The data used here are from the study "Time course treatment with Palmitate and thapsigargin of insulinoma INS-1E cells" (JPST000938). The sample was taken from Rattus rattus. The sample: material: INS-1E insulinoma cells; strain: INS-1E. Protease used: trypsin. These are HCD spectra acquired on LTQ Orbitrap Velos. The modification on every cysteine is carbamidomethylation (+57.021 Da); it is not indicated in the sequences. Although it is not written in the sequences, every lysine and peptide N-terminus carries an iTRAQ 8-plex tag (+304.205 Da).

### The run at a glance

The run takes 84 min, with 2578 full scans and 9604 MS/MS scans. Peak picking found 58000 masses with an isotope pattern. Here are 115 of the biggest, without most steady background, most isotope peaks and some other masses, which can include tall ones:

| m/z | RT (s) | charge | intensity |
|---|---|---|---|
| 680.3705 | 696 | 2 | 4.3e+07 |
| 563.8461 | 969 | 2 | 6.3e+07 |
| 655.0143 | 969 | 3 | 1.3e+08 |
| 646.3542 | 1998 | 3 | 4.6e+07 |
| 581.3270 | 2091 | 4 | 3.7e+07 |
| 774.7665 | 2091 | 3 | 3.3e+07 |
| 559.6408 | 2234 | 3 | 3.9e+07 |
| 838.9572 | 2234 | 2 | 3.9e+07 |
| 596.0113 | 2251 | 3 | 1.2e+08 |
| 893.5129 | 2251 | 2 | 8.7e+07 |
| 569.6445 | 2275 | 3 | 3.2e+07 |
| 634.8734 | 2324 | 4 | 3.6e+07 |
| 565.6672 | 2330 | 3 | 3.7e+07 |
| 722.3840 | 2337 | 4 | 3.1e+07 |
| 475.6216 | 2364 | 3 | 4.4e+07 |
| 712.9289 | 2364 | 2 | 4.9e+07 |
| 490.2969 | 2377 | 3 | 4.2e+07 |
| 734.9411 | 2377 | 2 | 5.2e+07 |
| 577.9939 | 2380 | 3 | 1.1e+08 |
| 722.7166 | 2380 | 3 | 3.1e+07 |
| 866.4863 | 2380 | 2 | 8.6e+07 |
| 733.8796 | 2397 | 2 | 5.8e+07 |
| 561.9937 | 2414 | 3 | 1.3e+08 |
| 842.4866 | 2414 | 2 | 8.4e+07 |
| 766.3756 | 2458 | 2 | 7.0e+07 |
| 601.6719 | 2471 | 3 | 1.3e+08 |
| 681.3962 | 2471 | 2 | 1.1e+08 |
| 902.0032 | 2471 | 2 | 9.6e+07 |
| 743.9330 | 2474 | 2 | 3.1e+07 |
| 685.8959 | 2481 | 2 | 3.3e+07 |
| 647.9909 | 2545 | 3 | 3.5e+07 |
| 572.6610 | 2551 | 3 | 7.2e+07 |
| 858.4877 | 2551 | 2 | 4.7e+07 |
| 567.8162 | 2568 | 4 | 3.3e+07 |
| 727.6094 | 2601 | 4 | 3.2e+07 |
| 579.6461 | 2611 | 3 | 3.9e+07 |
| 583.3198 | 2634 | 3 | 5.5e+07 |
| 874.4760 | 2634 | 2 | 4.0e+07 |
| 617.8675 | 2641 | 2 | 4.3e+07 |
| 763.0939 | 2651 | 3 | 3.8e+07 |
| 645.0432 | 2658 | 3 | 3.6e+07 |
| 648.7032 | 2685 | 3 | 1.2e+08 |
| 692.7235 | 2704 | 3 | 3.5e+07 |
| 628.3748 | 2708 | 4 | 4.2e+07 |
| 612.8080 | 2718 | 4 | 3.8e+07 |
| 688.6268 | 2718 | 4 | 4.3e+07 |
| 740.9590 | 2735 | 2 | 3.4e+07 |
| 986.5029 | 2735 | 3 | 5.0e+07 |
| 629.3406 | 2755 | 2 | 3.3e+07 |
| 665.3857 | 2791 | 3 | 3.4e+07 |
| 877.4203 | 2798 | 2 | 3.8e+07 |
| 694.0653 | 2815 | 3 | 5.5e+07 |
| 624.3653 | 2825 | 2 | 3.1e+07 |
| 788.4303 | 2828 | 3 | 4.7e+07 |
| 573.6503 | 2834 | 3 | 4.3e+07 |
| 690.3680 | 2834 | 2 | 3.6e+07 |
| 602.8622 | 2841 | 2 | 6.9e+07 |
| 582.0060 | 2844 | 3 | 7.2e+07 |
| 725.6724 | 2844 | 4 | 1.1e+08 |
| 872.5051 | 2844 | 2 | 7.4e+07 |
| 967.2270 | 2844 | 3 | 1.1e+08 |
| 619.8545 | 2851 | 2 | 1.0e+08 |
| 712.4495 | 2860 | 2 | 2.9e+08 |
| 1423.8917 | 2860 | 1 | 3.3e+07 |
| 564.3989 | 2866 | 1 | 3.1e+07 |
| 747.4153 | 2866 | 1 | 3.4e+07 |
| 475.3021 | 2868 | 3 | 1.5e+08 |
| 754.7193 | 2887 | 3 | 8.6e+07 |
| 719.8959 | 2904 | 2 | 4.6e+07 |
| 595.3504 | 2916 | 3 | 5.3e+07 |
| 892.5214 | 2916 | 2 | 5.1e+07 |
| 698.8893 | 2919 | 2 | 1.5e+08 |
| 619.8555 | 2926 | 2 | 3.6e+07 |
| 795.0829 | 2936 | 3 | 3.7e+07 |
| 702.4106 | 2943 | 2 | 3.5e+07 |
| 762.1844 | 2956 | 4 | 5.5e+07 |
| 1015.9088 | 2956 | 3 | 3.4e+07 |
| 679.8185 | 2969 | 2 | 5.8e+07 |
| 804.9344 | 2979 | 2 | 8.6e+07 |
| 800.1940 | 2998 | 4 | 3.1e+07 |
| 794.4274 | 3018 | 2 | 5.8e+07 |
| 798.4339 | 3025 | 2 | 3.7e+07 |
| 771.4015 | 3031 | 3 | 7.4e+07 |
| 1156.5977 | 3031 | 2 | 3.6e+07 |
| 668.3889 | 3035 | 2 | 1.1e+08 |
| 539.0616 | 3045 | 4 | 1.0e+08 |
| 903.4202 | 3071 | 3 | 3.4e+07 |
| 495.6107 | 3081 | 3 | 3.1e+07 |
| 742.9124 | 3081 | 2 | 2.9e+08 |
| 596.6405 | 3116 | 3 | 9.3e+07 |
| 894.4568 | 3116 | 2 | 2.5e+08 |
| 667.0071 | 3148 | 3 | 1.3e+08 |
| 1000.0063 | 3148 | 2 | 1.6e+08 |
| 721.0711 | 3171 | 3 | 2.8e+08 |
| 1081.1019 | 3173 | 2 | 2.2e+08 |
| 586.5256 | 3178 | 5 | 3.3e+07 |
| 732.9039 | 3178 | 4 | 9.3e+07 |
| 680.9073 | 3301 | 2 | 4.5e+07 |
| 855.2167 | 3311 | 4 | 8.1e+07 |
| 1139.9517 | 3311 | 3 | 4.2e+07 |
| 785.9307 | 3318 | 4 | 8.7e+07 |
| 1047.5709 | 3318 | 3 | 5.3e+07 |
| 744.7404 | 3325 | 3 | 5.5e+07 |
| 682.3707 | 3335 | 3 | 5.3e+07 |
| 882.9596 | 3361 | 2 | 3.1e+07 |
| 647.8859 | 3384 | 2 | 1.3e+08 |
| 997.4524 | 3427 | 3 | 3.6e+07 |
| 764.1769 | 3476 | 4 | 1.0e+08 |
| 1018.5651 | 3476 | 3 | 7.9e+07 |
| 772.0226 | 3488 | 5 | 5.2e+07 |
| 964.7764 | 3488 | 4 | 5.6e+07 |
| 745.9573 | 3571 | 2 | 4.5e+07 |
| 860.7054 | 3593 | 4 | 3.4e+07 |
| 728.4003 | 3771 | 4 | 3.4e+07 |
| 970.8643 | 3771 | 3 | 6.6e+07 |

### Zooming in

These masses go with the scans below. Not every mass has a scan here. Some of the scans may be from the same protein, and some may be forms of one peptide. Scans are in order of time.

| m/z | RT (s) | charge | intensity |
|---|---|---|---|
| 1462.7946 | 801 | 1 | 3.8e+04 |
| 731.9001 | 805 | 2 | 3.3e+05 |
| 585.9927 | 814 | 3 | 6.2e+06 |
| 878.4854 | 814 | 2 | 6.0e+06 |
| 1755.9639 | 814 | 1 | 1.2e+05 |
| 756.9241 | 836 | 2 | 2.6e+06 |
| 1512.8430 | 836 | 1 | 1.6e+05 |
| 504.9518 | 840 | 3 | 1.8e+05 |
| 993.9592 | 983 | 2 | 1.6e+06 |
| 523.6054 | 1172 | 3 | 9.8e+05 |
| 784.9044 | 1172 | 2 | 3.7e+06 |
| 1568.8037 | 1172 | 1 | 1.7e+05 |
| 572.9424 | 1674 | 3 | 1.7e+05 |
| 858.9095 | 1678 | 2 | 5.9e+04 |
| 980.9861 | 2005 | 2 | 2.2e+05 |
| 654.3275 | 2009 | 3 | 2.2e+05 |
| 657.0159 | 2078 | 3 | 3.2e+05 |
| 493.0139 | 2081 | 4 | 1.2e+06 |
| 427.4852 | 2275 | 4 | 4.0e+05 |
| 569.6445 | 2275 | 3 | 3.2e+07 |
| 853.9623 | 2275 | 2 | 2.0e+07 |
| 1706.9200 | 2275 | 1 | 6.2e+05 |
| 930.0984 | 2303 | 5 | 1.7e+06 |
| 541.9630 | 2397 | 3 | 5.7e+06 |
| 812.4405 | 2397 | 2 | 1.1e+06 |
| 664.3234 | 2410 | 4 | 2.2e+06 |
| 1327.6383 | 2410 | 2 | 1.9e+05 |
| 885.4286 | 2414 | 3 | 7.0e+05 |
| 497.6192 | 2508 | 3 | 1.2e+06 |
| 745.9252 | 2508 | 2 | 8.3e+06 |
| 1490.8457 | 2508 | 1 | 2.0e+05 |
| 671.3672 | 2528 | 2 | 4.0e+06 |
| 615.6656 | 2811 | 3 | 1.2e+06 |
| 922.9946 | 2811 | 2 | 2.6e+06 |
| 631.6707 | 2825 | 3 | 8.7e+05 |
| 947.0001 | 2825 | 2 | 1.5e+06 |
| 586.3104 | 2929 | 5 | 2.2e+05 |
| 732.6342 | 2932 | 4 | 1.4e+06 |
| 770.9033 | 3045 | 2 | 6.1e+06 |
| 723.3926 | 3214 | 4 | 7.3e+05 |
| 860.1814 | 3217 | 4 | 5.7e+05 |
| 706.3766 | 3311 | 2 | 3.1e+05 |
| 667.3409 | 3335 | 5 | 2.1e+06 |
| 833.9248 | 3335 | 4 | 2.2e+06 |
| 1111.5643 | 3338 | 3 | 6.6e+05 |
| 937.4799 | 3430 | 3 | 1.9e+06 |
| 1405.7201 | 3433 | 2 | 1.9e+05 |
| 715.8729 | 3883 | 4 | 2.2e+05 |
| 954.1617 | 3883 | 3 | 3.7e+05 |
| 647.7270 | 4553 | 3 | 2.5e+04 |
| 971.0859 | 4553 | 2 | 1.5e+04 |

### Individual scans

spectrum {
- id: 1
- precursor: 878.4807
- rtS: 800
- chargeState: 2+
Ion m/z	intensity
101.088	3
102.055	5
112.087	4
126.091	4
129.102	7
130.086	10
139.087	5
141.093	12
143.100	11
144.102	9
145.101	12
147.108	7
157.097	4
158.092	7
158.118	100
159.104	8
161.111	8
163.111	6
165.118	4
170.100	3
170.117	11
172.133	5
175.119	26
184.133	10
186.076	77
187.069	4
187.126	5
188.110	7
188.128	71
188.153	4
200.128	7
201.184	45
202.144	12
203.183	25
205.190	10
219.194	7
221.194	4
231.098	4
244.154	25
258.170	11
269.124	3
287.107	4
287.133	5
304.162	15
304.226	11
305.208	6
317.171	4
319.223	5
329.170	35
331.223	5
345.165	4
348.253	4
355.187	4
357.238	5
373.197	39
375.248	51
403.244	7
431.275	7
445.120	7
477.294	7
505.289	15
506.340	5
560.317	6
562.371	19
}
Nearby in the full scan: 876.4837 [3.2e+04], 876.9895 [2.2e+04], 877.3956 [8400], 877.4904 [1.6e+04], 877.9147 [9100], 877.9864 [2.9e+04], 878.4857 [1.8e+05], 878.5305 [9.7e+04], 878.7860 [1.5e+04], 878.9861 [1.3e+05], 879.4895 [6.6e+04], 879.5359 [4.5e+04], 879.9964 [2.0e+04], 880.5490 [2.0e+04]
Assignment: AEVGEKTEER
Certainty: 90%
From: Lamina-associated polypeptide 2, isoform beta (Tmpo, Q62733, Rattus norvegicus)
Labelled peaks: 175.119 y1; 505.289 b2; 304.162 y2; 158.092 y1-NH3; 477.294 a2; 305.208 intact tag; 102.055 imm. E; 287.133 y2-NH3; 348.253 a1; 112.087 imm. R-NH3

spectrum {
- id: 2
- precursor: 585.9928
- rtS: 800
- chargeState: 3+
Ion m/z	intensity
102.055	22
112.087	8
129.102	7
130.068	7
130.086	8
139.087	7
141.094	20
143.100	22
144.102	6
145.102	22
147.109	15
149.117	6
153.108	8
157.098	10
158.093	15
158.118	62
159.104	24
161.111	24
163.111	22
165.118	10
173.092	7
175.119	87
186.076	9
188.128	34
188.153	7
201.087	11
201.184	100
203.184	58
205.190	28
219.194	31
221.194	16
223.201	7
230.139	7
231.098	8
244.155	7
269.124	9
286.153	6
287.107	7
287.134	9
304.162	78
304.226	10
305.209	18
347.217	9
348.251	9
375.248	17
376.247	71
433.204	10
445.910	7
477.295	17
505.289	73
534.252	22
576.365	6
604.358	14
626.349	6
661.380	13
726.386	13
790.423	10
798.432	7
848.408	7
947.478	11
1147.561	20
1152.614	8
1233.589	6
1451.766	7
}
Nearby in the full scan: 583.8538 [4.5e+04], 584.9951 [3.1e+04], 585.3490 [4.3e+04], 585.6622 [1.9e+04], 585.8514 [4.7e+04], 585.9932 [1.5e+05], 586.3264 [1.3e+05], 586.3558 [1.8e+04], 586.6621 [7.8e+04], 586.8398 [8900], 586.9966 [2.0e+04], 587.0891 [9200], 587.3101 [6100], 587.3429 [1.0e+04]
The same neutral mass as scan 1, in a different charge state and at about the same time. The peaks in common include that scan's b2, y1 and y2.
Assignment: AEVGEKTEER
Certainty: 99%
From: Lamina-associated polypeptide 2, isoform beta (Tmpo, Q62733, Rattus norvegicus)
Labelled peaks: 175.119 y1; 304.162 y2; 505.289 b2; 376.247 b1; 534.252 y4; 102.055 imm. E; 305.209 intact tag; 477.295 a2; 158.093 y1-NH3; 604.358 b3; 661.380 b4; 790.423 b5; 433.204 y3; 287.134 y2-NH3; 348.251 a1; 112.087 imm. R-NH3; 1152.614 y7; 576.365 a3; 286.153 y2-H2O; 626.349 y8^2

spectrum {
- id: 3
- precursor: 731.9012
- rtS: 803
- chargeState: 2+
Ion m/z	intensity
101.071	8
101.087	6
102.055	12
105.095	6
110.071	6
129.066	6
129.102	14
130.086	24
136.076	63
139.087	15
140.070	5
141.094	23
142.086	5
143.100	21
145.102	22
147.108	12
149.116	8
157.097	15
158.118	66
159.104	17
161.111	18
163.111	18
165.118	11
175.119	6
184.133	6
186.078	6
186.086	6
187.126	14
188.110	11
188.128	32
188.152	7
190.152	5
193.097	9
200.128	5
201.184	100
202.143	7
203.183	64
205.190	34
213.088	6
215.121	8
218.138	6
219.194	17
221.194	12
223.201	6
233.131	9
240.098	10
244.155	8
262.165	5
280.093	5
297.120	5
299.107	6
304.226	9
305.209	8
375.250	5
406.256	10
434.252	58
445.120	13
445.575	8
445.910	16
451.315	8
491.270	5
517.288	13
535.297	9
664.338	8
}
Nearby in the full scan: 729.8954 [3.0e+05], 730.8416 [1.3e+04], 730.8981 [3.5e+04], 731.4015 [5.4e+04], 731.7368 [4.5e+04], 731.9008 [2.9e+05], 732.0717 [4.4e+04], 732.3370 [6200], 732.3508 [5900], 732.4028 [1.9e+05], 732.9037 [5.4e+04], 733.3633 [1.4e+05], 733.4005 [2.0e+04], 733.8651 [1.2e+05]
Assignment: ETEQGYK
Certainty: 98%
From: EMAP like 6 (Eml6, A0ABK0LRF1, Rattus norvegicus)
Labelled peaks: 136.076 imm. Y; 434.252 b1; 517.288 b2-H2O; 102.055 imm. E; 406.256 a1; 535.297 b2; 451.315 y1; 101.071 imm. Q; 305.209 intact tag; 664.338 b3

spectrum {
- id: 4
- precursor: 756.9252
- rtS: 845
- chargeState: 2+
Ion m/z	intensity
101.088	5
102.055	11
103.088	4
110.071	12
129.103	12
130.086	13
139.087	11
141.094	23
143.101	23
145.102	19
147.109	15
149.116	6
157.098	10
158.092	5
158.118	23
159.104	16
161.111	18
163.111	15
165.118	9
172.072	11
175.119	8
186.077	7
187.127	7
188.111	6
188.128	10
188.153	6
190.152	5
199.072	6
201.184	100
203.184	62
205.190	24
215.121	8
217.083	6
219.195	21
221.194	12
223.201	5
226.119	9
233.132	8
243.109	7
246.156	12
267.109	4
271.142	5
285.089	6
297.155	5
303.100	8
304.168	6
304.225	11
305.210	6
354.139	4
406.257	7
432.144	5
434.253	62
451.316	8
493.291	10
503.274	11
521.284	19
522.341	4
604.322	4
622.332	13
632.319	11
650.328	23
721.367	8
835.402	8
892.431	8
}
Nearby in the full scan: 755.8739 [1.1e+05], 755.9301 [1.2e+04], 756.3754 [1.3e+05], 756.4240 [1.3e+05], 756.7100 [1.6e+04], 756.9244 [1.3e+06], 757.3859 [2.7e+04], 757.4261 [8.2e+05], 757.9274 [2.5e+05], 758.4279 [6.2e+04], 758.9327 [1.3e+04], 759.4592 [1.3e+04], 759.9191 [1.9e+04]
Assignment: ESEANGVAK
Certainty: 99%
From: Signal transducer and activator of transcription 1 (Stat1, A0A0G2JX93, Rattus norvegicus)
Labelled peaks: 434.253 b1; 650.328 b3; 521.284 b2; 622.332 a3; 102.055 imm. E; 632.319 b3-H2O; 503.274 b2-H2O; 493.291 a2; 835.402 b5; 451.316 y1; 721.367 b4; 892.431 b6; 406.257 a1; 243.109 internal-ANG; 305.210 intact tag; 271.142 internal-NGV

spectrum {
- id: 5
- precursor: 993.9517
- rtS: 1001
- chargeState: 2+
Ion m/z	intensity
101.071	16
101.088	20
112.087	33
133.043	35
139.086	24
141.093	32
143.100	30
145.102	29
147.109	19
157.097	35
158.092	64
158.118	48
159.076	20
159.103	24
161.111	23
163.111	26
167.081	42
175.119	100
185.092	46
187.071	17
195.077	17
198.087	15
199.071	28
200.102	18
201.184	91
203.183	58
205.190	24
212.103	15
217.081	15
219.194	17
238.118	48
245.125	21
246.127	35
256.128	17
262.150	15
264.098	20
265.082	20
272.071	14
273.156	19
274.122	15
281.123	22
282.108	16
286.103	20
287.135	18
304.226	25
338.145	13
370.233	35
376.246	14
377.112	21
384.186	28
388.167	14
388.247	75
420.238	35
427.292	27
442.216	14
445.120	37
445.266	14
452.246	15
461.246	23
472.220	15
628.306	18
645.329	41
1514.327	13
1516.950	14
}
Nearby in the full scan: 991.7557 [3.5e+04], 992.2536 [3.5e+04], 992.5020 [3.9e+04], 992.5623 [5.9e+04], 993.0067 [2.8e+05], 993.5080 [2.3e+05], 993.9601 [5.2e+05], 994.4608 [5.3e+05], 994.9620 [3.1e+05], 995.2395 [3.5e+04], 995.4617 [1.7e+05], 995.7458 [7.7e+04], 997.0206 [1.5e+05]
Assignment: unidentified

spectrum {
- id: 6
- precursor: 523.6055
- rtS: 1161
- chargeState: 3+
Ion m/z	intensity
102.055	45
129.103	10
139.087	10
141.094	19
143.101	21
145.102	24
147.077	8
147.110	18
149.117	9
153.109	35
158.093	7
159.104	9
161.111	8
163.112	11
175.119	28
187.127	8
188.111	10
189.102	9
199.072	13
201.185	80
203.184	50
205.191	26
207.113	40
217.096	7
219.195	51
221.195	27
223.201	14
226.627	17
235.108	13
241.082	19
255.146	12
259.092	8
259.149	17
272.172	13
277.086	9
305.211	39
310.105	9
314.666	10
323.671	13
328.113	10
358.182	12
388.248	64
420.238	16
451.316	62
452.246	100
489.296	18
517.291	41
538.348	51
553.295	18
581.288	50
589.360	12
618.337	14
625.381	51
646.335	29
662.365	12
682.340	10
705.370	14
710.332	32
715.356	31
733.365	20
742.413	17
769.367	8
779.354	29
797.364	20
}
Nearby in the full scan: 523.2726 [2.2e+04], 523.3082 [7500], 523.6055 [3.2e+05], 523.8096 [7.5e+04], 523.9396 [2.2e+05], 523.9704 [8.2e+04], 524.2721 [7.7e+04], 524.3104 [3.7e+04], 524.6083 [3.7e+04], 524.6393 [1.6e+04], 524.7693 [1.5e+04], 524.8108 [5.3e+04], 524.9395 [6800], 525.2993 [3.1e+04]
Assignment: M[Oxidation]EESFSSK
Certainty: 99%
From: Lamina-associated polypeptide 2, isoform beta (Tmpo, Q62733, Rattus norvegicus)
Labelled peaks: 452.246 b1; 451.316 y1; 538.348 y2; 625.381 y3; 581.288 b2; 102.055 imm. E; 517.291 b2-CH4SO; 305.211 intact tag; 710.332 b3; 646.335 b3-CH4SO; 779.354 b4-H2O; 733.365 b4-CH4SO; 797.364 b4; 553.295 a2; 682.340 a3; 769.367 a4

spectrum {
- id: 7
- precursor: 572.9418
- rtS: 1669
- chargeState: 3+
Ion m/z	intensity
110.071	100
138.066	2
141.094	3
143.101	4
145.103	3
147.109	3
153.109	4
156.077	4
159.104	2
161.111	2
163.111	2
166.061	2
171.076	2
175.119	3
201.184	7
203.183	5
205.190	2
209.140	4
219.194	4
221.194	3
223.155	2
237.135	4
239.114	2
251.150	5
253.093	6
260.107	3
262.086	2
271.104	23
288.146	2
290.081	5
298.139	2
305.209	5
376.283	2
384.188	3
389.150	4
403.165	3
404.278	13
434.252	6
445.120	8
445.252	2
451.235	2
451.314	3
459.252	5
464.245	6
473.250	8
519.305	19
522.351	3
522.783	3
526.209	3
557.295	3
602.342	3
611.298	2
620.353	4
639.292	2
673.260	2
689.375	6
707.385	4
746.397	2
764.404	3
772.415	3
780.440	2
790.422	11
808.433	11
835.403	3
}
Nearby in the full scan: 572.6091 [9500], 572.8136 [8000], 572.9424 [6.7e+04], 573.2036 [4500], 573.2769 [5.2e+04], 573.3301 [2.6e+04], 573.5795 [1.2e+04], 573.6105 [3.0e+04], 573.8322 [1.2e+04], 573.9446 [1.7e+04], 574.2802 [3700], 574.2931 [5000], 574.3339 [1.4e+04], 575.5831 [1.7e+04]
Assignment: VDTSTHVCELHD
Certainty: 99%
From: Intraflagellar transport associated protein (Iftap, A0ABK0L9T8, Rattus norvegicus)
Labelled peaks: 110.071 imm. H; 271.104 y2; 519.305 b2; 404.278 b1; 790.422 b5-H2O; 808.433 b5; 473.250 b6^2; 253.093 y2-H2O; 689.375 b4-H2O; 464.245 b6-H2O^2; 305.209 intact tag; 290.081 internal-CE; 251.150 internal-LH; 707.385 b4; 620.353 b3; 389.150 internal-VCE; 209.140 internal-HV-CO; 237.135 internal-HV; 260.107 internal-VC; 602.342 b3-H2O; 384.188 y3; 522.783 b7^2; 526.209 internal-HVCE; 403.165 internal-CEL; 673.260 y5; 376.283 a1; 780.440 a5; 239.114 internal-TH; 262.086 internal-CE-CO; 223.155 internal-LH-CO

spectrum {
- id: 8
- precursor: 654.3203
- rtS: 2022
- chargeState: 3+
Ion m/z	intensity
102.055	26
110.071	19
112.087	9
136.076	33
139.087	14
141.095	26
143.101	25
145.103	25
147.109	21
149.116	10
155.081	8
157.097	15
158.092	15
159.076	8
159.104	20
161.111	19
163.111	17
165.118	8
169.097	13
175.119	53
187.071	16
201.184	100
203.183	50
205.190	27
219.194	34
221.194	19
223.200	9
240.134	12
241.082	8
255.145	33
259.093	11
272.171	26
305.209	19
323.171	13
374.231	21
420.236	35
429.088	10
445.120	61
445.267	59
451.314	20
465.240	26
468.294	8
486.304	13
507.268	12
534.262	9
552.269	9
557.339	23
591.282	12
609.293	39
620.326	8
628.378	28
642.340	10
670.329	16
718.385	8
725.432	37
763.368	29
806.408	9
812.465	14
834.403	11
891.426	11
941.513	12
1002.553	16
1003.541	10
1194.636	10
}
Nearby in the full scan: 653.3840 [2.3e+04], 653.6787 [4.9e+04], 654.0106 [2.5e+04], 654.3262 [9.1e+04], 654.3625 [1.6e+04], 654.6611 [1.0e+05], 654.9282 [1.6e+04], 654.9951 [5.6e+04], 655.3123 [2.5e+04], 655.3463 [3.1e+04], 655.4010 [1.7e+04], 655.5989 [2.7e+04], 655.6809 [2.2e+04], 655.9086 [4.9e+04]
Assignment: CSGPGAGEESPAATLPR
Certainty: 90%
From: Membrane-associated progesterone receptor component 2 (Pgrmc2, Q5XIU9, Rattus norvegicus)
Labelled peaks: 175.119 y1; 609.293 b3; 725.432 y7; 255.145 y2-NH3; 763.368 b5; 628.378 y6; 102.055 imm. E; 272.171 y2; 465.240 b1; 557.339 y5; 305.209 intact tag; 158.092 y1-NH3; 812.465 y8; 486.304 y4; 591.282 b3-H2O; 240.134 internal-PAA; 941.513 y9; 891.426 b7; 834.403 b6; 552.269 b2; 534.262 b2-H2O; 806.408 a6; 112.087 imm. R-NH3; 468.294 y4-H2O

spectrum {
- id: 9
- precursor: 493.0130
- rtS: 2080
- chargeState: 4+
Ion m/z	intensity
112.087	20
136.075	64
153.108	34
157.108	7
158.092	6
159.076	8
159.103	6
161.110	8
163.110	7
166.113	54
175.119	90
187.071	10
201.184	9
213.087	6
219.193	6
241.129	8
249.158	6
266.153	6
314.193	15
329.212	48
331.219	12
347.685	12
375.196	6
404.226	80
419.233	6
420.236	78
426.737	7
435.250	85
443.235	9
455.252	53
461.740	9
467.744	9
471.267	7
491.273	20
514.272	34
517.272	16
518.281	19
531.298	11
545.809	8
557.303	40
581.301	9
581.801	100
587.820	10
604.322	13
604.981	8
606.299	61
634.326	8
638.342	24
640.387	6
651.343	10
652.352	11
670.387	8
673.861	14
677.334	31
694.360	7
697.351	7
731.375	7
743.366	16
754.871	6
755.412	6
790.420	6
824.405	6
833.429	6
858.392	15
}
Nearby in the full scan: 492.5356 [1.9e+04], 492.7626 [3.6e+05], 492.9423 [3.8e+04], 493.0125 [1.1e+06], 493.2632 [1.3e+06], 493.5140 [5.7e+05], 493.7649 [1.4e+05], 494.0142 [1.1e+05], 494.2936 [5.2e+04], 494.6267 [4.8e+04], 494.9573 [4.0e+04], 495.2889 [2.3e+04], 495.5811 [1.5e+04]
Assignment: DADATRIDIYAERR
Certainty: 99%
From: MORC family CW-type zinc finger 2 (Morc2, A0A0G2JWF7, Rattus norvegicus)
Labelled peaks: 581.801 b8^2; 175.119 y1; 404.226 y6^2; 420.236 b1; 136.075 imm. Y; 606.299 b3; 166.113 y2^2; 455.252 y11^3; 514.272 y4-NH3; 677.334 b4; 638.342 b9^2; 491.273 b2; 112.087 imm. R-NH3; 518.281 y8^2; 517.272 y13^3; 314.193 y2-NH3; 673.861 y11-NH3^2; 331.219 y2; 347.685 y5^2; 531.298 y4; 187.071 internal-AD; 587.820 y9-NH3^2; 467.744 b6^2; 461.740 y7^2; 443.235 y3-NH3; 159.076 internal-AD-CO; 731.375 y12-NH3^2; 694.360 y5; 157.108 y1-H2O; 790.420 y6-NH3; 266.153 y4^2; 158.092 y1-NH3

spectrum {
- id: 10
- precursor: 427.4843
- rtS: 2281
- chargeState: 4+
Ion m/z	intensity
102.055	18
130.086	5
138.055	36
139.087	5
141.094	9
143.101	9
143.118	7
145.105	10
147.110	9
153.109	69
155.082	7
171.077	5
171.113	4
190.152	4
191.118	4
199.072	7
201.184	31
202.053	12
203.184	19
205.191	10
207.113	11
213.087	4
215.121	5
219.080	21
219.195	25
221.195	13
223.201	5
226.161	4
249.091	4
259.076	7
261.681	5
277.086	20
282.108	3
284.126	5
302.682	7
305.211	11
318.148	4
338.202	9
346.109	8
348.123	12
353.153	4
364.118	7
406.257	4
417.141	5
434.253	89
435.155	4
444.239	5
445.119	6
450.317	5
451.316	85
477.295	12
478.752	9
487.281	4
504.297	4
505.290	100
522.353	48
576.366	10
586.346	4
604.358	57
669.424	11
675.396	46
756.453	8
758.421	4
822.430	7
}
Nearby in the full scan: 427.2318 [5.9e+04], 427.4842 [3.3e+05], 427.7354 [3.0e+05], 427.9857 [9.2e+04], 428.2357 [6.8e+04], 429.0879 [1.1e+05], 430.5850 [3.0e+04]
Assignment: EAVAM[Oxidation]ESFAK
Certainty: 99%
From: T-complex protein 1 subunit beta (Cct2, Q5XIM9, Rattus norvegicus)
Labelled peaks: 505.290 b2; 434.253 b1; 451.316 y1; 604.358 b3; 522.353 y2; 675.396 b4; 219.080 internal-AM[Oxidation]; 277.086 internal-M[Oxidation]E; 102.055 imm. E; 348.123 internal-AM[Oxidation]E; 477.295 a2; 305.211 intact tag; 669.424 y3; 576.366 a3; 756.453 y4; 346.109 internal-M[Oxidation]ES-H2O; 364.118 internal-M[Oxidation]ES; 143.118 internal-AV-CO; 822.430 b5; 259.076 internal-M[Oxidation]E-H2O; 261.681 y2^2; 487.281 b2-H2O; 249.091 internal-M[Oxidation]E-CO; 586.346 b3-H2O; 406.257 a1; 435.155 internal-AM[Oxidation]ES; 171.113 internal-AV; 226.161 y1^2; 758.421 b5-CH4SO; 318.148 internal-VAM[Oxidation]

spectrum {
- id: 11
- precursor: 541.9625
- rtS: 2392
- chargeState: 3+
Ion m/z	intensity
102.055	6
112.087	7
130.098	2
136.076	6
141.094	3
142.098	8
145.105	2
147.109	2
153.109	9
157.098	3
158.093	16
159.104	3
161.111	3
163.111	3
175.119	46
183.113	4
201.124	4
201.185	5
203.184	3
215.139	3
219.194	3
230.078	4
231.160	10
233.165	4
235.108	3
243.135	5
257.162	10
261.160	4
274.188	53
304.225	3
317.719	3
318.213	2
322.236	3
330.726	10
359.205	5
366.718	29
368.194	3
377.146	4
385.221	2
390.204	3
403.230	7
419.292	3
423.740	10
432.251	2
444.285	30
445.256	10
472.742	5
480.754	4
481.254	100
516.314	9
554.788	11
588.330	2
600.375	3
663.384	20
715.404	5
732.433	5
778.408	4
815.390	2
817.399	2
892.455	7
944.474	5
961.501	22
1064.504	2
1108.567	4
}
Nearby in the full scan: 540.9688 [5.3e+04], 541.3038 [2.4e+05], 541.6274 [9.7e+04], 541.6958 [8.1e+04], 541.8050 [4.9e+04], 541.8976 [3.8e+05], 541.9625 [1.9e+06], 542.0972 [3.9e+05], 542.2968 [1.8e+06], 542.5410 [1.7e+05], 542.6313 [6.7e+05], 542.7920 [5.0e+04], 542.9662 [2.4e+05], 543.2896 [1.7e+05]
Assignment: RVGDNDFLEVR
Certainty: 99%
From: GTP-binding protein 1 (Gtpbp1, D2XV59, Rattus norvegicus)
Labelled peaks: 481.254 b6^2; 274.188 y2; 175.119 y1; 366.718 b4^2; 961.501 b6; 663.384 y5; 158.093 y1-NH3; 554.788 b7^2; 257.162 y2-NH3; 231.160 b1^2; 423.740 b5^2; 516.314 y4; 892.455 y7; 403.230 y3; 112.087 imm. R-NH3; 102.055 imm. E; 732.433 b4; 472.742 b6-NH3^2; 944.474 b6-NH3; 715.404 b4-NH3; 243.135 internal-LE; 377.146 internal-NDF; 233.165 internal-FL-CO; 261.160 internal-FL; 230.078 internal-DN; 778.408 y6; 1108.567 b7; 215.139 internal-LE-CO; 600.375 b3-NH3; 157.098 internal-VG; 390.204 internal-FLE; 385.221 y3-H2O; 1064.504 y9

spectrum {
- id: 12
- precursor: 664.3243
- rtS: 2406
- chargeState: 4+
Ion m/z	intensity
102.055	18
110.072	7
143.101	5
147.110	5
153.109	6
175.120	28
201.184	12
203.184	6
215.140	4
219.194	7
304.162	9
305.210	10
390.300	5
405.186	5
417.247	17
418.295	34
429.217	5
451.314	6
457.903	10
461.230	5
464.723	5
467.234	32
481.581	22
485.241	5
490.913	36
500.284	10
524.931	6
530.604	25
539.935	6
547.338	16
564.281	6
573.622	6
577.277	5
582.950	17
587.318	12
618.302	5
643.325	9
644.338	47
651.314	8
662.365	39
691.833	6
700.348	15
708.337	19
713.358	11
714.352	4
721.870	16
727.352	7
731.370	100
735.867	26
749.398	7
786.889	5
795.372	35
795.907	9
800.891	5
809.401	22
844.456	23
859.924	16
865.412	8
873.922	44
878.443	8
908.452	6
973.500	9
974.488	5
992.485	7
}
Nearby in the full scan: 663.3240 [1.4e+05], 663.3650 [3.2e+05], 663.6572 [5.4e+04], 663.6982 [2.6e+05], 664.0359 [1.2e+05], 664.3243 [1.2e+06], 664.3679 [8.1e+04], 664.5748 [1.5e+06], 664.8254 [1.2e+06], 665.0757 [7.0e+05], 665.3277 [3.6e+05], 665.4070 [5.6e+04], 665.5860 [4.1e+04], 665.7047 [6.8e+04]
Assignment: LEDSENHRNAFEISGSM[Oxidation]IER
Certainty: 99%
From: Rho guanine nucleotide exchange factor 7 (Arhgef7, O55043, Rattus norvegicus)
Labelled peaks: 731.370 y7-CH4SO; 644.338 y6-CH4SO; 873.922 b12^2; 662.365 b3; 490.913 b10^3; 795.372 y7; 418.295 b1; 467.234 b9^3; 175.120 y1; 735.867 b10^2; 844.456 y8-CH4SO; 809.401 b11^2; 708.337 y6; 102.055 imm. E; 582.950 b12^3; 417.247 y3; 547.338 b2; 700.348 b9^2; 587.318 y5-CH4SO; 305.210 intact tag; 500.284 y4-CH4SO; 643.325 b8^2; 973.500 y9-CH4SO; 304.162 y2; 878.443 b5; 865.412 b12-NH3^2; 651.314 y5; 749.398 b4; 110.072 imm. H; 727.352 b10-NH3^2; 992.485 b6; 539.935 b11^3; 691.833 b9-NH3^2; 908.452 y8; 564.281 y4; 390.300 a1; 405.186 internal-GSM[Oxidation]I; 800.891 b11-NH3^2; 429.217 b8^3; 974.488 y9-CH4SO+i

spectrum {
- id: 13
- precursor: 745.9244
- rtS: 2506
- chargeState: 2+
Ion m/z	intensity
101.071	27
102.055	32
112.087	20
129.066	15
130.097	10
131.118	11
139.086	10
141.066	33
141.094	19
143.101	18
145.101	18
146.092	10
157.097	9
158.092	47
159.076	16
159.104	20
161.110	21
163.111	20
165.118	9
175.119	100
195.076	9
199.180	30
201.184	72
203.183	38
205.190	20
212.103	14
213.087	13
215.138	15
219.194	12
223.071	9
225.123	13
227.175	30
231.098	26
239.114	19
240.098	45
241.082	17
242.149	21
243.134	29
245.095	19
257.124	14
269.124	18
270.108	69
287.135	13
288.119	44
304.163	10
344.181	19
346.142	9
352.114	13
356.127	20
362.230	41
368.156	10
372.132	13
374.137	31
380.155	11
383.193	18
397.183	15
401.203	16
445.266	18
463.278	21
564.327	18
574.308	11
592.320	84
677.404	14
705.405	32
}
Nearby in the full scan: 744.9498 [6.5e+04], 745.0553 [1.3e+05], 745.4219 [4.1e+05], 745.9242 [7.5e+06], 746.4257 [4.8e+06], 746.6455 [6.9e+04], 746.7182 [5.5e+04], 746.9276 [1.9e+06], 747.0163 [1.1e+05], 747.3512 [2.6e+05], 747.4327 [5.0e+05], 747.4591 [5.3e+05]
Assignment: GTELLLQQER
Certainty: 99%
From: Leucyl-cystinyl aminopeptidase (Lnpep, P97629, Rattus norvegicus)
Labelled peaks: 175.119 y1; 592.320 b3; 158.092 y1-NH3; 362.230 b1; 705.405 b4; 102.055 imm. E; 101.071 imm. Q; 463.278 b2; 112.087 imm. R-NH3; 344.181 internal-TEL; 445.266 b2-H2O; 564.327 a3; 677.404 a4; 287.135 y2-NH3; 574.308 b3-H2O; 304.163 y2

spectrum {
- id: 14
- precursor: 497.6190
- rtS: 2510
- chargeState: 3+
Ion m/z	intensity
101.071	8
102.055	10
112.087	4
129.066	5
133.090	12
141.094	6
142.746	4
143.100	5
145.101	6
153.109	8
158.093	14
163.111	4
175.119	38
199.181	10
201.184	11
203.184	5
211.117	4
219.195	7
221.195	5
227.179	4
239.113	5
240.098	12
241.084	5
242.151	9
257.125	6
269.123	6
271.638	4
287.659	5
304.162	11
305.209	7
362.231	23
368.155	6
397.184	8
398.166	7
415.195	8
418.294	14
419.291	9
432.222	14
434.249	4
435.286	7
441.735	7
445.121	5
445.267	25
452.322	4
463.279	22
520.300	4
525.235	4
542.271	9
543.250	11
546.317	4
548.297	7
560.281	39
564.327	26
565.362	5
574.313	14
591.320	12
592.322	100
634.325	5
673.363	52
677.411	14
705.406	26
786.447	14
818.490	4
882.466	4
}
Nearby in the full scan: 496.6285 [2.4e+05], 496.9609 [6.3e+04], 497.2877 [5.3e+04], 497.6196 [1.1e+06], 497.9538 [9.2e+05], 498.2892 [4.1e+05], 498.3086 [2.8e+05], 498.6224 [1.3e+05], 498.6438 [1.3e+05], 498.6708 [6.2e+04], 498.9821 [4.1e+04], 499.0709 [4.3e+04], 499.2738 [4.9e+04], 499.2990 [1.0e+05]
Same neutral mass as scan 13, at another charge and at about the same time. The peaks in common include that scan's b1, b2, b3, b4, y1 and y2.
Assignment: GTELLLQQER
Certainty: 99%
From: Leucyl-cystinyl aminopeptidase (Lnpep, P97629, Rattus norvegicus)
Labelled peaks: 592.322 b3; 673.363 y5; 560.281 y4; 175.119 y1; 564.327 a3; 705.406 b4; 445.267 b2-H2O; 362.231 b1; 463.279 b2; 786.447 y6; 432.222 y3; 158.093 y1-NH3; 677.411 a4; 574.313 b3-H2O; 304.162 y2; 543.250 y4-NH3; 199.181 internal-LL-CO; 102.055 imm. E; 542.271 y4-H2O; 242.151 internal-LQ; 101.071 imm. Q; 415.195 y3-NH3; 305.209 intact tag; 435.286 a2; 257.125 internal-QQ; 818.490 b5; 112.087 imm. R-NH3; 271.638 y4-H2O^2; 227.179 internal-LL

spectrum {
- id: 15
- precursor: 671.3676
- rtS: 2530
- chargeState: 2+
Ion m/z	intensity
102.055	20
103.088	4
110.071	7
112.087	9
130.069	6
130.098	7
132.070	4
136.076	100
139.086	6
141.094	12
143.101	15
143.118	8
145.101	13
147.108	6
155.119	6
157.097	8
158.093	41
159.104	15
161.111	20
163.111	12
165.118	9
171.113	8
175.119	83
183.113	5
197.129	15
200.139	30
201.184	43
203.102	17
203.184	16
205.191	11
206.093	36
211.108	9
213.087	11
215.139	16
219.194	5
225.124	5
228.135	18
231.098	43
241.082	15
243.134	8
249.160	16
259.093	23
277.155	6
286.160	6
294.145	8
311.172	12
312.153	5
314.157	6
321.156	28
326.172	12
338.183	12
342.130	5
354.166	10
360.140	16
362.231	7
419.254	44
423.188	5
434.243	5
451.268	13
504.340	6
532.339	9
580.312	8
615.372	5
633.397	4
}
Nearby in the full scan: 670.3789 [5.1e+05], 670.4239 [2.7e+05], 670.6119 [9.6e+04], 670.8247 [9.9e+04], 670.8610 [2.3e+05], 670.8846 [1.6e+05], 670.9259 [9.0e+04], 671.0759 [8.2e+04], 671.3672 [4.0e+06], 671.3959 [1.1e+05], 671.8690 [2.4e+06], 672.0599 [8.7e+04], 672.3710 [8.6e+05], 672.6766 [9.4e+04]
Assignment: NLTEELYR
Certainty: 99%
From: Ring finger protein 213 (Rnf213, A0A8I6AKP6, Rattus norvegicus)
Labelled peaks: 136.076 imm. Y; 175.119 y1; 419.254 b1; 158.093 y1-NH3; 321.156 y2-NH3; 102.055 imm. E; 360.140 internal-TEE; 451.268 y3; 338.183 y2; 112.087 imm. R-NH3; 532.339 b2; 580.312 y4; 504.340 a2; 615.372 b3-H2O; 342.130 internal-TEE-H2O; 434.243 y3-NH3; 633.397 b3

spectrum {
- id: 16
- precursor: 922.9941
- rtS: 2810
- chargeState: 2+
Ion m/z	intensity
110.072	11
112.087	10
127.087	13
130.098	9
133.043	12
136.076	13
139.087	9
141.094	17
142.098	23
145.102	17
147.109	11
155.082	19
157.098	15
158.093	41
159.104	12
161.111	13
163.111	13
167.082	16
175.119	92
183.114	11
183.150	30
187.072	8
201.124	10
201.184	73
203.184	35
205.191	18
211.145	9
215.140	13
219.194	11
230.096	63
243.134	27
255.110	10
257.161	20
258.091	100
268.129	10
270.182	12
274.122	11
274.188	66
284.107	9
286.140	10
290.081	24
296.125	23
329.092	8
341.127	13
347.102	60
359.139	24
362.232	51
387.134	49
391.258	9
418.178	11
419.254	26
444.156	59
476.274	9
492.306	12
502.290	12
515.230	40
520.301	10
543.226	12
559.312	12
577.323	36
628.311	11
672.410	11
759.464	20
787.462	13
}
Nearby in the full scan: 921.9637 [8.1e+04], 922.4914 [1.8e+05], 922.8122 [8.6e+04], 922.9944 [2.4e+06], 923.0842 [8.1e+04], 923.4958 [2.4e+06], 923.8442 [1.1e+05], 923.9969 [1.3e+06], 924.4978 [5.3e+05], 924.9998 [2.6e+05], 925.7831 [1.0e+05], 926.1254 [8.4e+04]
Assignment: GGTGPLPCEGVLEVR
Certainty: 99%
From: RalA-binding protein 1 (Ralbp1, Q62796, Rattus norvegicus)
Labelled peaks: 175.119 y1; 274.188 y2; 347.102 internal-CEG; 444.156 internal-PCEG; 362.232 b1; 387.134 internal-PCE; 158.093 y1-NH3; 577.323 b4; 419.254 b2; 759.464 a6; 257.161 y2-NH3; 787.462 b6; 543.226 internal-PCEGV; 502.290 b3-H2O; 559.312 b4-H2O; 133.043 imm. C(cam); 270.182 internal-GVL; 492.306 a3; 672.410 y6; 112.087 imm. R-NH3; 520.301 b3; 268.129 internal-EGV-H2O; 286.140 internal-EGV; 391.258 a2; 329.092 internal-CEG-H2O

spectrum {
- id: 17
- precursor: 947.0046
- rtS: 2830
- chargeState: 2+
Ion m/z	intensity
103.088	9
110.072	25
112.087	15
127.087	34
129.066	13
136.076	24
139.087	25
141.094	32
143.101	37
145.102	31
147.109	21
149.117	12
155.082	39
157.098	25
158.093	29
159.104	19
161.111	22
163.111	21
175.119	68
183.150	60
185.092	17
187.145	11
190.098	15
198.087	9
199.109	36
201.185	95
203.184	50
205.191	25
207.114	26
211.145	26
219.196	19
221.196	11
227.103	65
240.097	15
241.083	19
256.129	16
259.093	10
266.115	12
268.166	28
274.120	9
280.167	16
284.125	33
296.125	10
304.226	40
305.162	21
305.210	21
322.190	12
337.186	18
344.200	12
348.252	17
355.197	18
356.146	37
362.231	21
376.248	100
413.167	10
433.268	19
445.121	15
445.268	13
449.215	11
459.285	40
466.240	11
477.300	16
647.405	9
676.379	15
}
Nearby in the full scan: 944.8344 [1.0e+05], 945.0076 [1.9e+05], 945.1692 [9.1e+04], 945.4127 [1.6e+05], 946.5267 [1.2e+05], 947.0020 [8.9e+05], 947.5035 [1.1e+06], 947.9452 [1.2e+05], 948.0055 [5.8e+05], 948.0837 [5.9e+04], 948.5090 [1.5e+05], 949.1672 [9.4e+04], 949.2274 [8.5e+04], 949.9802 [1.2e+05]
Assignment: ATLGPEEQSPLGSFR
Certainty: 99%
From: Transforming, acidic coiled-coil containing protein 2 (Tacc2, A0A8I6AK68, Rattus norvegicus)
Labelled peaks: 376.248 b1; 175.119 y1; 459.285 b2-H2O; 356.146 internal-PEE; 284.125 internal-GPE; 158.093 y1-NH3; 268.166 internal-LGP; 305.162 y2-NH3; 305.210 intact tag; 355.197 internal-SPLG; 348.252 a1; 477.300 b2; 676.379 y6; 112.087 imm. R-NH3; 322.190 y2; 266.115 internal-GPE-H2O; 466.240 y4; 449.215 y4-NH3; 413.167 internal-GPEE; 647.405 b4

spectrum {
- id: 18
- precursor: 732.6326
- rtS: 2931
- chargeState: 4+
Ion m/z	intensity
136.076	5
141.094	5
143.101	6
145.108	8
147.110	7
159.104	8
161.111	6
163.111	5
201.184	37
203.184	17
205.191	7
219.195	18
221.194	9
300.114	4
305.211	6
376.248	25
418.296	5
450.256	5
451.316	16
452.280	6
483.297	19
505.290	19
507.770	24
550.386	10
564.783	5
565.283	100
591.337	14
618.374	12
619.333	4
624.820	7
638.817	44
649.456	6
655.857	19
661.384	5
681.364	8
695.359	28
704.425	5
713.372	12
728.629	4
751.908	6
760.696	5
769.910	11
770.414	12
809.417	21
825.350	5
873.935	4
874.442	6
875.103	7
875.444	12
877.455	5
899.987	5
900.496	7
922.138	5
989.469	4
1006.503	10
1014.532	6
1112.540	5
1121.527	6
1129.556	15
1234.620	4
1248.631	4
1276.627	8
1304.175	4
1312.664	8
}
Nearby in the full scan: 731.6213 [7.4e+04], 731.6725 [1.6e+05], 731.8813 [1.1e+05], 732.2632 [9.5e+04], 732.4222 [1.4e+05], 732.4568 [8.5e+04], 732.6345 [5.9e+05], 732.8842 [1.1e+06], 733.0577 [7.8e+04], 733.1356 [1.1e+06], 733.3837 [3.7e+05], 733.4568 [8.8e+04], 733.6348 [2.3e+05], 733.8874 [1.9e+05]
Assignment: FRYQDDFLLDESECRVVK
Certainty: 99%
From: Serine/threonine-protein kinase DCLK1 (Dclk1, A0A8I5ZWQ8, Rattus norvegicus)
Labelled peaks: 565.283 b6^2; 638.817 b7^2; 695.359 b8^2; 507.770 b5^2; 809.417 b10^2; 483.297 y5^2; 655.857 y8^2; 451.316 y1; 1129.556 b6; 591.337 y7^2; 770.414 y10^2+i; 713.372 y9^2; 769.910 y10^2; 550.386 y2; 1006.503 y14-NH3^2; 1276.627 b7; 900.496 y12^2+i; 649.456 y3; 1014.532 b5; 305.211 intact tag; 751.908 b9^2; 874.442 b11^2+i; 452.280 b1; 450.256 b4^2; 1112.540 b6-NH3; 899.987 y12^2; 136.076 imm. Y; 873.935 b11^2; 1248.631 a7

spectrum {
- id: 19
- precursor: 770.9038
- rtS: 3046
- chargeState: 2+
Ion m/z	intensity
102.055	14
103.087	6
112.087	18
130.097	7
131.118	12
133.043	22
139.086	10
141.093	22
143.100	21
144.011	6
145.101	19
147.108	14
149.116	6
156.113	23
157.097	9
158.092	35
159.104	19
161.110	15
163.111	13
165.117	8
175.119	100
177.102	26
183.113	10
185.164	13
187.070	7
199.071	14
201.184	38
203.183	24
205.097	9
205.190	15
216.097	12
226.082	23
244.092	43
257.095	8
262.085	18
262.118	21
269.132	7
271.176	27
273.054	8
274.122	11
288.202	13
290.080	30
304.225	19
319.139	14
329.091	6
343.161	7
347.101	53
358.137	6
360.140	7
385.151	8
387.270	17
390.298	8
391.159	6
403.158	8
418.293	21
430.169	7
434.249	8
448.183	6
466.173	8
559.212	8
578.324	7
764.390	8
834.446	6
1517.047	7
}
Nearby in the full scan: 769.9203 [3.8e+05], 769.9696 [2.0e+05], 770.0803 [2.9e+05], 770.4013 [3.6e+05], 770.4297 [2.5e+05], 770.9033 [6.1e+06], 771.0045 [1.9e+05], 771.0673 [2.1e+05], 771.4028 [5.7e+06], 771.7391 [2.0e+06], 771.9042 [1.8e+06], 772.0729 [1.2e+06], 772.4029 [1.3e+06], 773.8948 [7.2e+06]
Assignment: LCEGFNEVLR
Certainty: 99%
From: RCG21454 (Zbed5, A6J0P3, Rattus norvegicus)
Labelled peaks: 175.119 y1; 347.101 internal-CEG; 158.092 y1-NH3; 271.176 y2-NH3; 133.043 imm. C(cam); 418.293 b1; 112.087 imm. R-NH3; 387.270 y3; 319.139 internal-GFN; 102.055 imm. E; 288.202 y2; 390.298 a1; 764.390 b4; 578.324 b2; 343.161 internal-NEV; 448.183 internal-EGFN; 329.091 internal-CEG-H2O; 834.446 y7; 391.159 internal-FNE

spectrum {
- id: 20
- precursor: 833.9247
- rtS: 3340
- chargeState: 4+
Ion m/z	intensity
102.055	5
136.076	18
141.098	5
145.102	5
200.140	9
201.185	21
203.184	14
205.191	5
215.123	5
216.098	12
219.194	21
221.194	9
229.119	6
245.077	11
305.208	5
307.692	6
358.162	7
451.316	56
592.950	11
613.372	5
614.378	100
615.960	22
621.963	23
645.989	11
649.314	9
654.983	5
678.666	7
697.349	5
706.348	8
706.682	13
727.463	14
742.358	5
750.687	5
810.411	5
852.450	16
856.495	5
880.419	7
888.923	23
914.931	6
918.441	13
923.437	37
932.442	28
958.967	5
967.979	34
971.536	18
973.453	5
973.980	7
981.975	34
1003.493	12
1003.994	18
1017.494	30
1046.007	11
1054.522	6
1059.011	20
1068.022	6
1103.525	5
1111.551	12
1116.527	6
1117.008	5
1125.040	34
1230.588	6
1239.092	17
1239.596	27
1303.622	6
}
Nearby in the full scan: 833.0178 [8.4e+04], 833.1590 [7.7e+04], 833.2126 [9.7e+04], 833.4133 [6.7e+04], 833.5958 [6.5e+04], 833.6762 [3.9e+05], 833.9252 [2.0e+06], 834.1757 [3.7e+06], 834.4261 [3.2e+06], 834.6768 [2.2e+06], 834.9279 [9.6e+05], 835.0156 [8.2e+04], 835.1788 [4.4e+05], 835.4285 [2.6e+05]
Assignment: ERFDRFNACFESVATNIDEIYK
Certainty: 99%
From: Structural maintenance of chromosomes protein 1A (Smc1a, Q9Z1M9, Rattus norvegicus)
Labelled peaks: 614.378 y2; 451.316 y1; 923.437 b12-H2O^2; 1125.040 b16^2; 981.975 b13^2; 1017.494 b14^2; 932.442 b12^2; 1239.596 b18^2+i; 888.923 b11^2; 621.963 b12^3; 1059.011 b15-H2O^2; 136.076 imm. Y; 971.536 y5; 1239.092 b18^2; 852.450 b4; 727.463 y3; 1111.551 p^3; 216.098 internal-TN; 592.950 b11^3; 245.077 internal-DE; 880.419 b11-NH3^2; 678.666 b14^3; 358.162 internal-IDE; 1230.588 b18-NH3^2; 1068.022 b15^2; 229.119 internal-ID; 1303.622 b19^2; 1116.527 b16-NH3^2; 307.692 y2^2; 856.495 y4; 973.453 b13-NH3^2; 305.208 intact tag; 654.983 b13^3; 102.055 imm. E; 742.358 b9-NH3^2

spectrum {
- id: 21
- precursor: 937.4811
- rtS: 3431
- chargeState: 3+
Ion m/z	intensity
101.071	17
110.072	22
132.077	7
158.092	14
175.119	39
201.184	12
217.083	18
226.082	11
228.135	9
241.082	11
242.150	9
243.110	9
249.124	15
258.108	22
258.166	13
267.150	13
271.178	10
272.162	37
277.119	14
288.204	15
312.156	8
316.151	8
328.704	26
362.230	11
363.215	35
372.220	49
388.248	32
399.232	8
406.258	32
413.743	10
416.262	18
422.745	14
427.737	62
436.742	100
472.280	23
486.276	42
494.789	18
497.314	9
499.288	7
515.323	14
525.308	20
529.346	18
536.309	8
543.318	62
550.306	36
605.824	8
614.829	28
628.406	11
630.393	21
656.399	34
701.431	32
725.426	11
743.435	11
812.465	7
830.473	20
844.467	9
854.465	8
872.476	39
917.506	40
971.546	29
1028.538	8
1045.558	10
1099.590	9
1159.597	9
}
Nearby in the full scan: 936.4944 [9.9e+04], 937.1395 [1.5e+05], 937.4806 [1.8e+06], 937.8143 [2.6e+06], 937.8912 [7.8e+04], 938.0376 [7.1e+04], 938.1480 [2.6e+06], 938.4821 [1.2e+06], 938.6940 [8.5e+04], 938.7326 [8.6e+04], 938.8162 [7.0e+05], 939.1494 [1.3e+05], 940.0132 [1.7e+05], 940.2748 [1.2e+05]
Assignment: THLSEVQEFFENQSEATLQLR
Certainty: 99%
From: Leucyl-cystinyl aminopeptidase (Lnpep, P97629, Rattus norvegicus)
Labelled peaks: 436.742 b5^2; 543.318 b2; 427.737 b5-H2O^2; 372.220 b4^2; 486.276 b6^2; 917.506 y8; 872.476 b5; 175.119 y1; 272.162 b2^2; 550.306 b7^2; 363.215 b4-H2O^2; 656.399 b3; 701.431 y6; 406.258 b1; 971.546 b6; 614.829 b8^2; 328.704 b3^2; 110.072 imm. H; 258.108 internal-QE; 630.393 y5; 525.308 b2-H2O; 830.473 y7; 416.262 y3; 529.346 y4; 217.083 internal-SE; 101.071 imm. Q; 288.204 y2; 249.124 internal-EF-CO; 277.119 internal-EF; 158.092 y1-NH3; 515.323 a2; 725.426 b4-H2O; 628.406 a3; 743.435 b4; 271.178 y2-NH3; 1045.558 y9; 228.135 internal-VQ; 1099.590 b7; 1159.597 y10; 243.110 internal-NQ; 242.150 internal-LQ; 605.824 b8-H2O^2; 854.465 b5-H2O; 1028.538 y9-NH3; 399.232 y3-NH3; 316.151 internal-SEV; 812.465 y7-H2O

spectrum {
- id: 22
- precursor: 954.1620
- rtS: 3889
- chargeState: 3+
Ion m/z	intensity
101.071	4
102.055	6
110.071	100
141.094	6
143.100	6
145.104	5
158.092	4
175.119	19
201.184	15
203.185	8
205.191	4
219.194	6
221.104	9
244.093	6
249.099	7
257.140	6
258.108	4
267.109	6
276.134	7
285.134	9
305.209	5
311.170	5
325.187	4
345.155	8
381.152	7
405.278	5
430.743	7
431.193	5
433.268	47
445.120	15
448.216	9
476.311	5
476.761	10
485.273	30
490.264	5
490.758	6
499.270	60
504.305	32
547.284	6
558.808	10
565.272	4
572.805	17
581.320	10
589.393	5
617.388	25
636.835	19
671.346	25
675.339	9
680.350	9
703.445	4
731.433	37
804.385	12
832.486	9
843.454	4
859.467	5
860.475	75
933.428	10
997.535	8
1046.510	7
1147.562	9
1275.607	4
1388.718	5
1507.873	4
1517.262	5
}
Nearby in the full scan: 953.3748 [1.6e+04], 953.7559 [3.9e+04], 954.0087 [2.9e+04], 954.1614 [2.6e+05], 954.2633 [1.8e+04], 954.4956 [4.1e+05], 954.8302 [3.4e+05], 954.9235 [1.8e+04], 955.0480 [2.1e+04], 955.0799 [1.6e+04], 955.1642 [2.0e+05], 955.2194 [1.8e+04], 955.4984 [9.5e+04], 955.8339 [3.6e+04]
Assignment: QALNEHFQSILQTLEEQVSGER
Certainty: 99%
From: Amyloid beta precursor like protein 1 (Aplp1, A6J9X4, Rattus norvegicus)
Labelled peaks: 110.071 imm. H; 860.475 b5; 499.270 b6^2; 433.268 b1; 731.433 b4; 504.305 b2; 671.346 b9-H2O^2; 617.388 b3; 175.119 y1; 636.835 b8^2; 572.805 b7^2; 804.385 y7; 933.428 y8; 285.134 internal-HF; 680.350 b9^2; 1147.562 y10; 448.216 y4; 675.339 y6; 832.486 a5; 997.535 b6; 1046.510 y9; 276.134 internal-FQ; 381.152 internal-NEH; 249.099 internal-EH-H2O; 257.140 internal-HF-CO; 102.055 imm. E; 267.109 internal-EH; 547.284 y5; 244.093 internal-NE; 490.758 b6-NH3^2; 405.278 a1; 490.264 b6-H2O^2; 1388.718 y12; 589.393 a3; 305.209 intact tag; 431.193 y4-NH3; 476.311 a2; 703.445 a4; 258.108 internal-EQ; 158.092 y1-NH3; 1275.607 y11; 843.454 b5-NH3; 565.272 y10-H2O^2; 101.071 imm. Q

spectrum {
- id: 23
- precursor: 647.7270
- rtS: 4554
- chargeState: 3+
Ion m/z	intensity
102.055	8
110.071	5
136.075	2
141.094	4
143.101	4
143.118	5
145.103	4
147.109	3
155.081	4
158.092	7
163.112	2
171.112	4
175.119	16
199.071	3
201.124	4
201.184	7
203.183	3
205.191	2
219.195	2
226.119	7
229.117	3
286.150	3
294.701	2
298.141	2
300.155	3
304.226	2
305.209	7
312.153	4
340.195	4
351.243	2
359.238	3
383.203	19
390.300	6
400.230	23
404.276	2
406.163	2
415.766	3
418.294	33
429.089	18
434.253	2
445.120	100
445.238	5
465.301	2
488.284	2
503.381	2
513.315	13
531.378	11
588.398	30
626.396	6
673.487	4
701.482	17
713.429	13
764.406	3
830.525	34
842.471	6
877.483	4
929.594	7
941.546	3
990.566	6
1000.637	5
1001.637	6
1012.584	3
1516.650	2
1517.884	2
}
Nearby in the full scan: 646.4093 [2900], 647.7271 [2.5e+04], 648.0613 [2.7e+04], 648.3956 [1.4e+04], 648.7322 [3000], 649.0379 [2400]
Assignment: ILGIEVAVESLLPGAR
Certainty: 99%
From: RCG45278, isoform CRA_a (Jcad, A6K9F8, Rattus norvegicus)
Labelled peaks: 830.525 b5; 418.294 b1; 588.398 b3; 400.230 y4; 383.203 y4-NH3; 701.482 b4; 175.119 y1; 513.315 y5; 713.429 y7; 531.378 b2; 102.055 imm. E; 929.594 b6; 305.209 intact tag; 226.119 internal-PGA; 158.092 y1-NH3; 842.471 y8; 1001.637 b7+i; 390.300 a1; 626.396 y6; 143.118 internal-LG-CO; 1000.637 b7; 155.081 internal-PG; 673.487 a4; 201.124 internal-SL; 171.112 internal-LG; 941.546 y9; 300.155 internal-GIE; 229.117 internal-EV; 1012.584 y10; 286.150 y3-NH3; 503.381 a2

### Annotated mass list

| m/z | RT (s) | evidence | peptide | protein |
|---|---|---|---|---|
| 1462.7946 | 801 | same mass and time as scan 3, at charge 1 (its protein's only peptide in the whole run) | ETEQGYK | Eml6 (rests on one peptide) |
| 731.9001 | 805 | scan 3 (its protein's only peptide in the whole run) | ETEQGYK | Eml6 (rests on one peptide) |
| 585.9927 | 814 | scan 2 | AEVGEKTEER | Tmpo |
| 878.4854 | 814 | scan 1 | AEVGEKTEER | Tmpo |
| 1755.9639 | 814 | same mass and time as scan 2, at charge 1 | AEVGEKTEER | Tmpo |
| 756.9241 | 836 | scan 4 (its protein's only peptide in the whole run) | ESEANGVAK | Stat1 (rests on one peptide) |
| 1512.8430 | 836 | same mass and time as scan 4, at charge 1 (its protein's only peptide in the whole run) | ESEANGVAK | Stat1 (rests on one peptide) |
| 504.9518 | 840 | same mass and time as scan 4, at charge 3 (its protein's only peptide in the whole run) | ESEANGVAK | Stat1 (rests on one peptide) |
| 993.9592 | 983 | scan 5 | unknown | - |
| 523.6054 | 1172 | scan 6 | M[Oxidation]EESFSSK | Tmpo |
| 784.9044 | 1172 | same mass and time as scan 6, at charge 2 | M[Oxidation]EESFSSK | Tmpo |
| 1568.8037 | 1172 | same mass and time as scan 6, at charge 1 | M[Oxidation]EESFSSK | Tmpo |
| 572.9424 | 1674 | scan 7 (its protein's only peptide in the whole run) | VDTSTHVCELHD | Iftap (rests on one peptide) |
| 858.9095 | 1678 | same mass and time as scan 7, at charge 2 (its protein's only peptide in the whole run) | VDTSTHVCELHD | Iftap (rests on one peptide) |
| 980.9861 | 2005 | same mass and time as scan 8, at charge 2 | CSGPGAGEESPAATLPR | Pgrmc2 |
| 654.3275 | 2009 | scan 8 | CSGPGAGEESPAATLPR | Pgrmc2 |
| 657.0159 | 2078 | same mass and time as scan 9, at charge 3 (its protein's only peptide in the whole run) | DADATRIDIYAERR | Morc2 (rests on one peptide) |
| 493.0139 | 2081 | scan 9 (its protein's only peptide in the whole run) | DADATRIDIYAERR | Morc2 (rests on one peptide) |
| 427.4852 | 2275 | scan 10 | EAVAM[Oxidation]ESFAK | Cct2 |
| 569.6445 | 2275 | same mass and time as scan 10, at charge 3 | EAVAM[Oxidation]ESFAK | Cct2 |
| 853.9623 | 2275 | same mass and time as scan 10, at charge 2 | EAVAM[Oxidation]ESFAK | Cct2 |
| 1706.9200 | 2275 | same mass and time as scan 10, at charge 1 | EAVAM[Oxidation]ESFAK | Cct2 |
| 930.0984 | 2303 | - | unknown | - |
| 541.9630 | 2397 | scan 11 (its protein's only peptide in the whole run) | RVGDNDFLEVR | Gtpbp1 (rests on one peptide) |
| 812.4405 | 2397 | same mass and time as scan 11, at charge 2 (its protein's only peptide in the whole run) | RVGDNDFLEVR | Gtpbp1 (rests on one peptide) |
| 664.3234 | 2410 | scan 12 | LEDSENHRNAFEISGSM[Oxidation]IER | Arhgef7 |
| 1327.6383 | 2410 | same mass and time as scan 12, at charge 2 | LEDSENHRNAFEISGSM[Oxidation]IER | Arhgef7 |
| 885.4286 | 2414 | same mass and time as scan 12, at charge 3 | LEDSENHRNAFEISGSM[Oxidation]IER | Arhgef7 |
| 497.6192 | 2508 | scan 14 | GTELLLQQER | Lnpep |
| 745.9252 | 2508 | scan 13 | GTELLLQQER | Lnpep |
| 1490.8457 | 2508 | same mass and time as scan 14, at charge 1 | GTELLLQQER | Lnpep |
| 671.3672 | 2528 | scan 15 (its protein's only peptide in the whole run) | NLTEELYR | Rnf213 (rests on one peptide) |
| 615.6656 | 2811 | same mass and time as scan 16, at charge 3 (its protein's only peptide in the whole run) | GGTGPLPCEGVLEVR | Ralbp1 (rests on one peptide) |
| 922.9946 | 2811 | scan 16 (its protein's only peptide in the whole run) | GGTGPLPCEGVLEVR | Ralbp1 (rests on one peptide) |
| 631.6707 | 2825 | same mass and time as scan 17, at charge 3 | ATLGPEEQSPLGSFR | Tacc2 |
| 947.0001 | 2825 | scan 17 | ATLGPEEQSPLGSFR | Tacc2 |
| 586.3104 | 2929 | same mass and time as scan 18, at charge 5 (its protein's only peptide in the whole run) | FRYQDDFLLDESECRVVK | Dclk1 (rests on one peptide) |
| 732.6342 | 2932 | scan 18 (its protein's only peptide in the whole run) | FRYQDDFLLDESECRVVK | Dclk1 (rests on one peptide) |
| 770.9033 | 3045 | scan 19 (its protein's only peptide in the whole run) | LCEGFNEVLR | Zbed5 (rests on one peptide) |
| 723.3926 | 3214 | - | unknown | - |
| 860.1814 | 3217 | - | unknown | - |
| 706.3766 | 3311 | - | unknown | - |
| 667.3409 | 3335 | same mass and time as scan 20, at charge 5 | ERFDRFNACFESVATNIDEIYK | Smc1a |
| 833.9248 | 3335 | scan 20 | ERFDRFNACFESVATNIDEIYK | Smc1a |
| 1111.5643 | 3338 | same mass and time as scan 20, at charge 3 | ERFDRFNACFESVATNIDEIYK | Smc1a |
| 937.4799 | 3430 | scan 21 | THLSEVQEFFENQSEATLQLR | Lnpep |
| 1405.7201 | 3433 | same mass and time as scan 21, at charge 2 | THLSEVQEFFENQSEATLQLR | Lnpep |
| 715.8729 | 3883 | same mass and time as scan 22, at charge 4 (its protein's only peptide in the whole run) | QALNEHFQSILQTLEEQVSGER | Aplp1 (rests on one peptide) |
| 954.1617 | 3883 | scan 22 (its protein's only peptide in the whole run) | QALNEHFQSILQTLEEQVSGER | Aplp1 (rests on one peptide) |
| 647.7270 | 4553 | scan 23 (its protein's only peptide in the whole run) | ILGIEVAVESLLPGAR | Jcad (rests on one peptide) |
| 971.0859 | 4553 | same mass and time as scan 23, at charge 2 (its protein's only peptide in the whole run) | ILGIEVAVESLLPGAR | Jcad (rests on one peptide) |

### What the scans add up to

- Scans 1, 2 and 6: 2 peptides of Lamina-associated polypeptide 2, isoform beta (Tmpo, Q62733, Rattus norvegicus). These scans cover residues 328-337 and 381-388 of its 452 residues.
- Scans 13, 14 and 21: 2 peptides of Leucyl-cystinyl aminopeptidase (Lnpep, P97629, Rattus norvegicus). These scans cover residues 625-634 and 978-998 of its 1025 residues.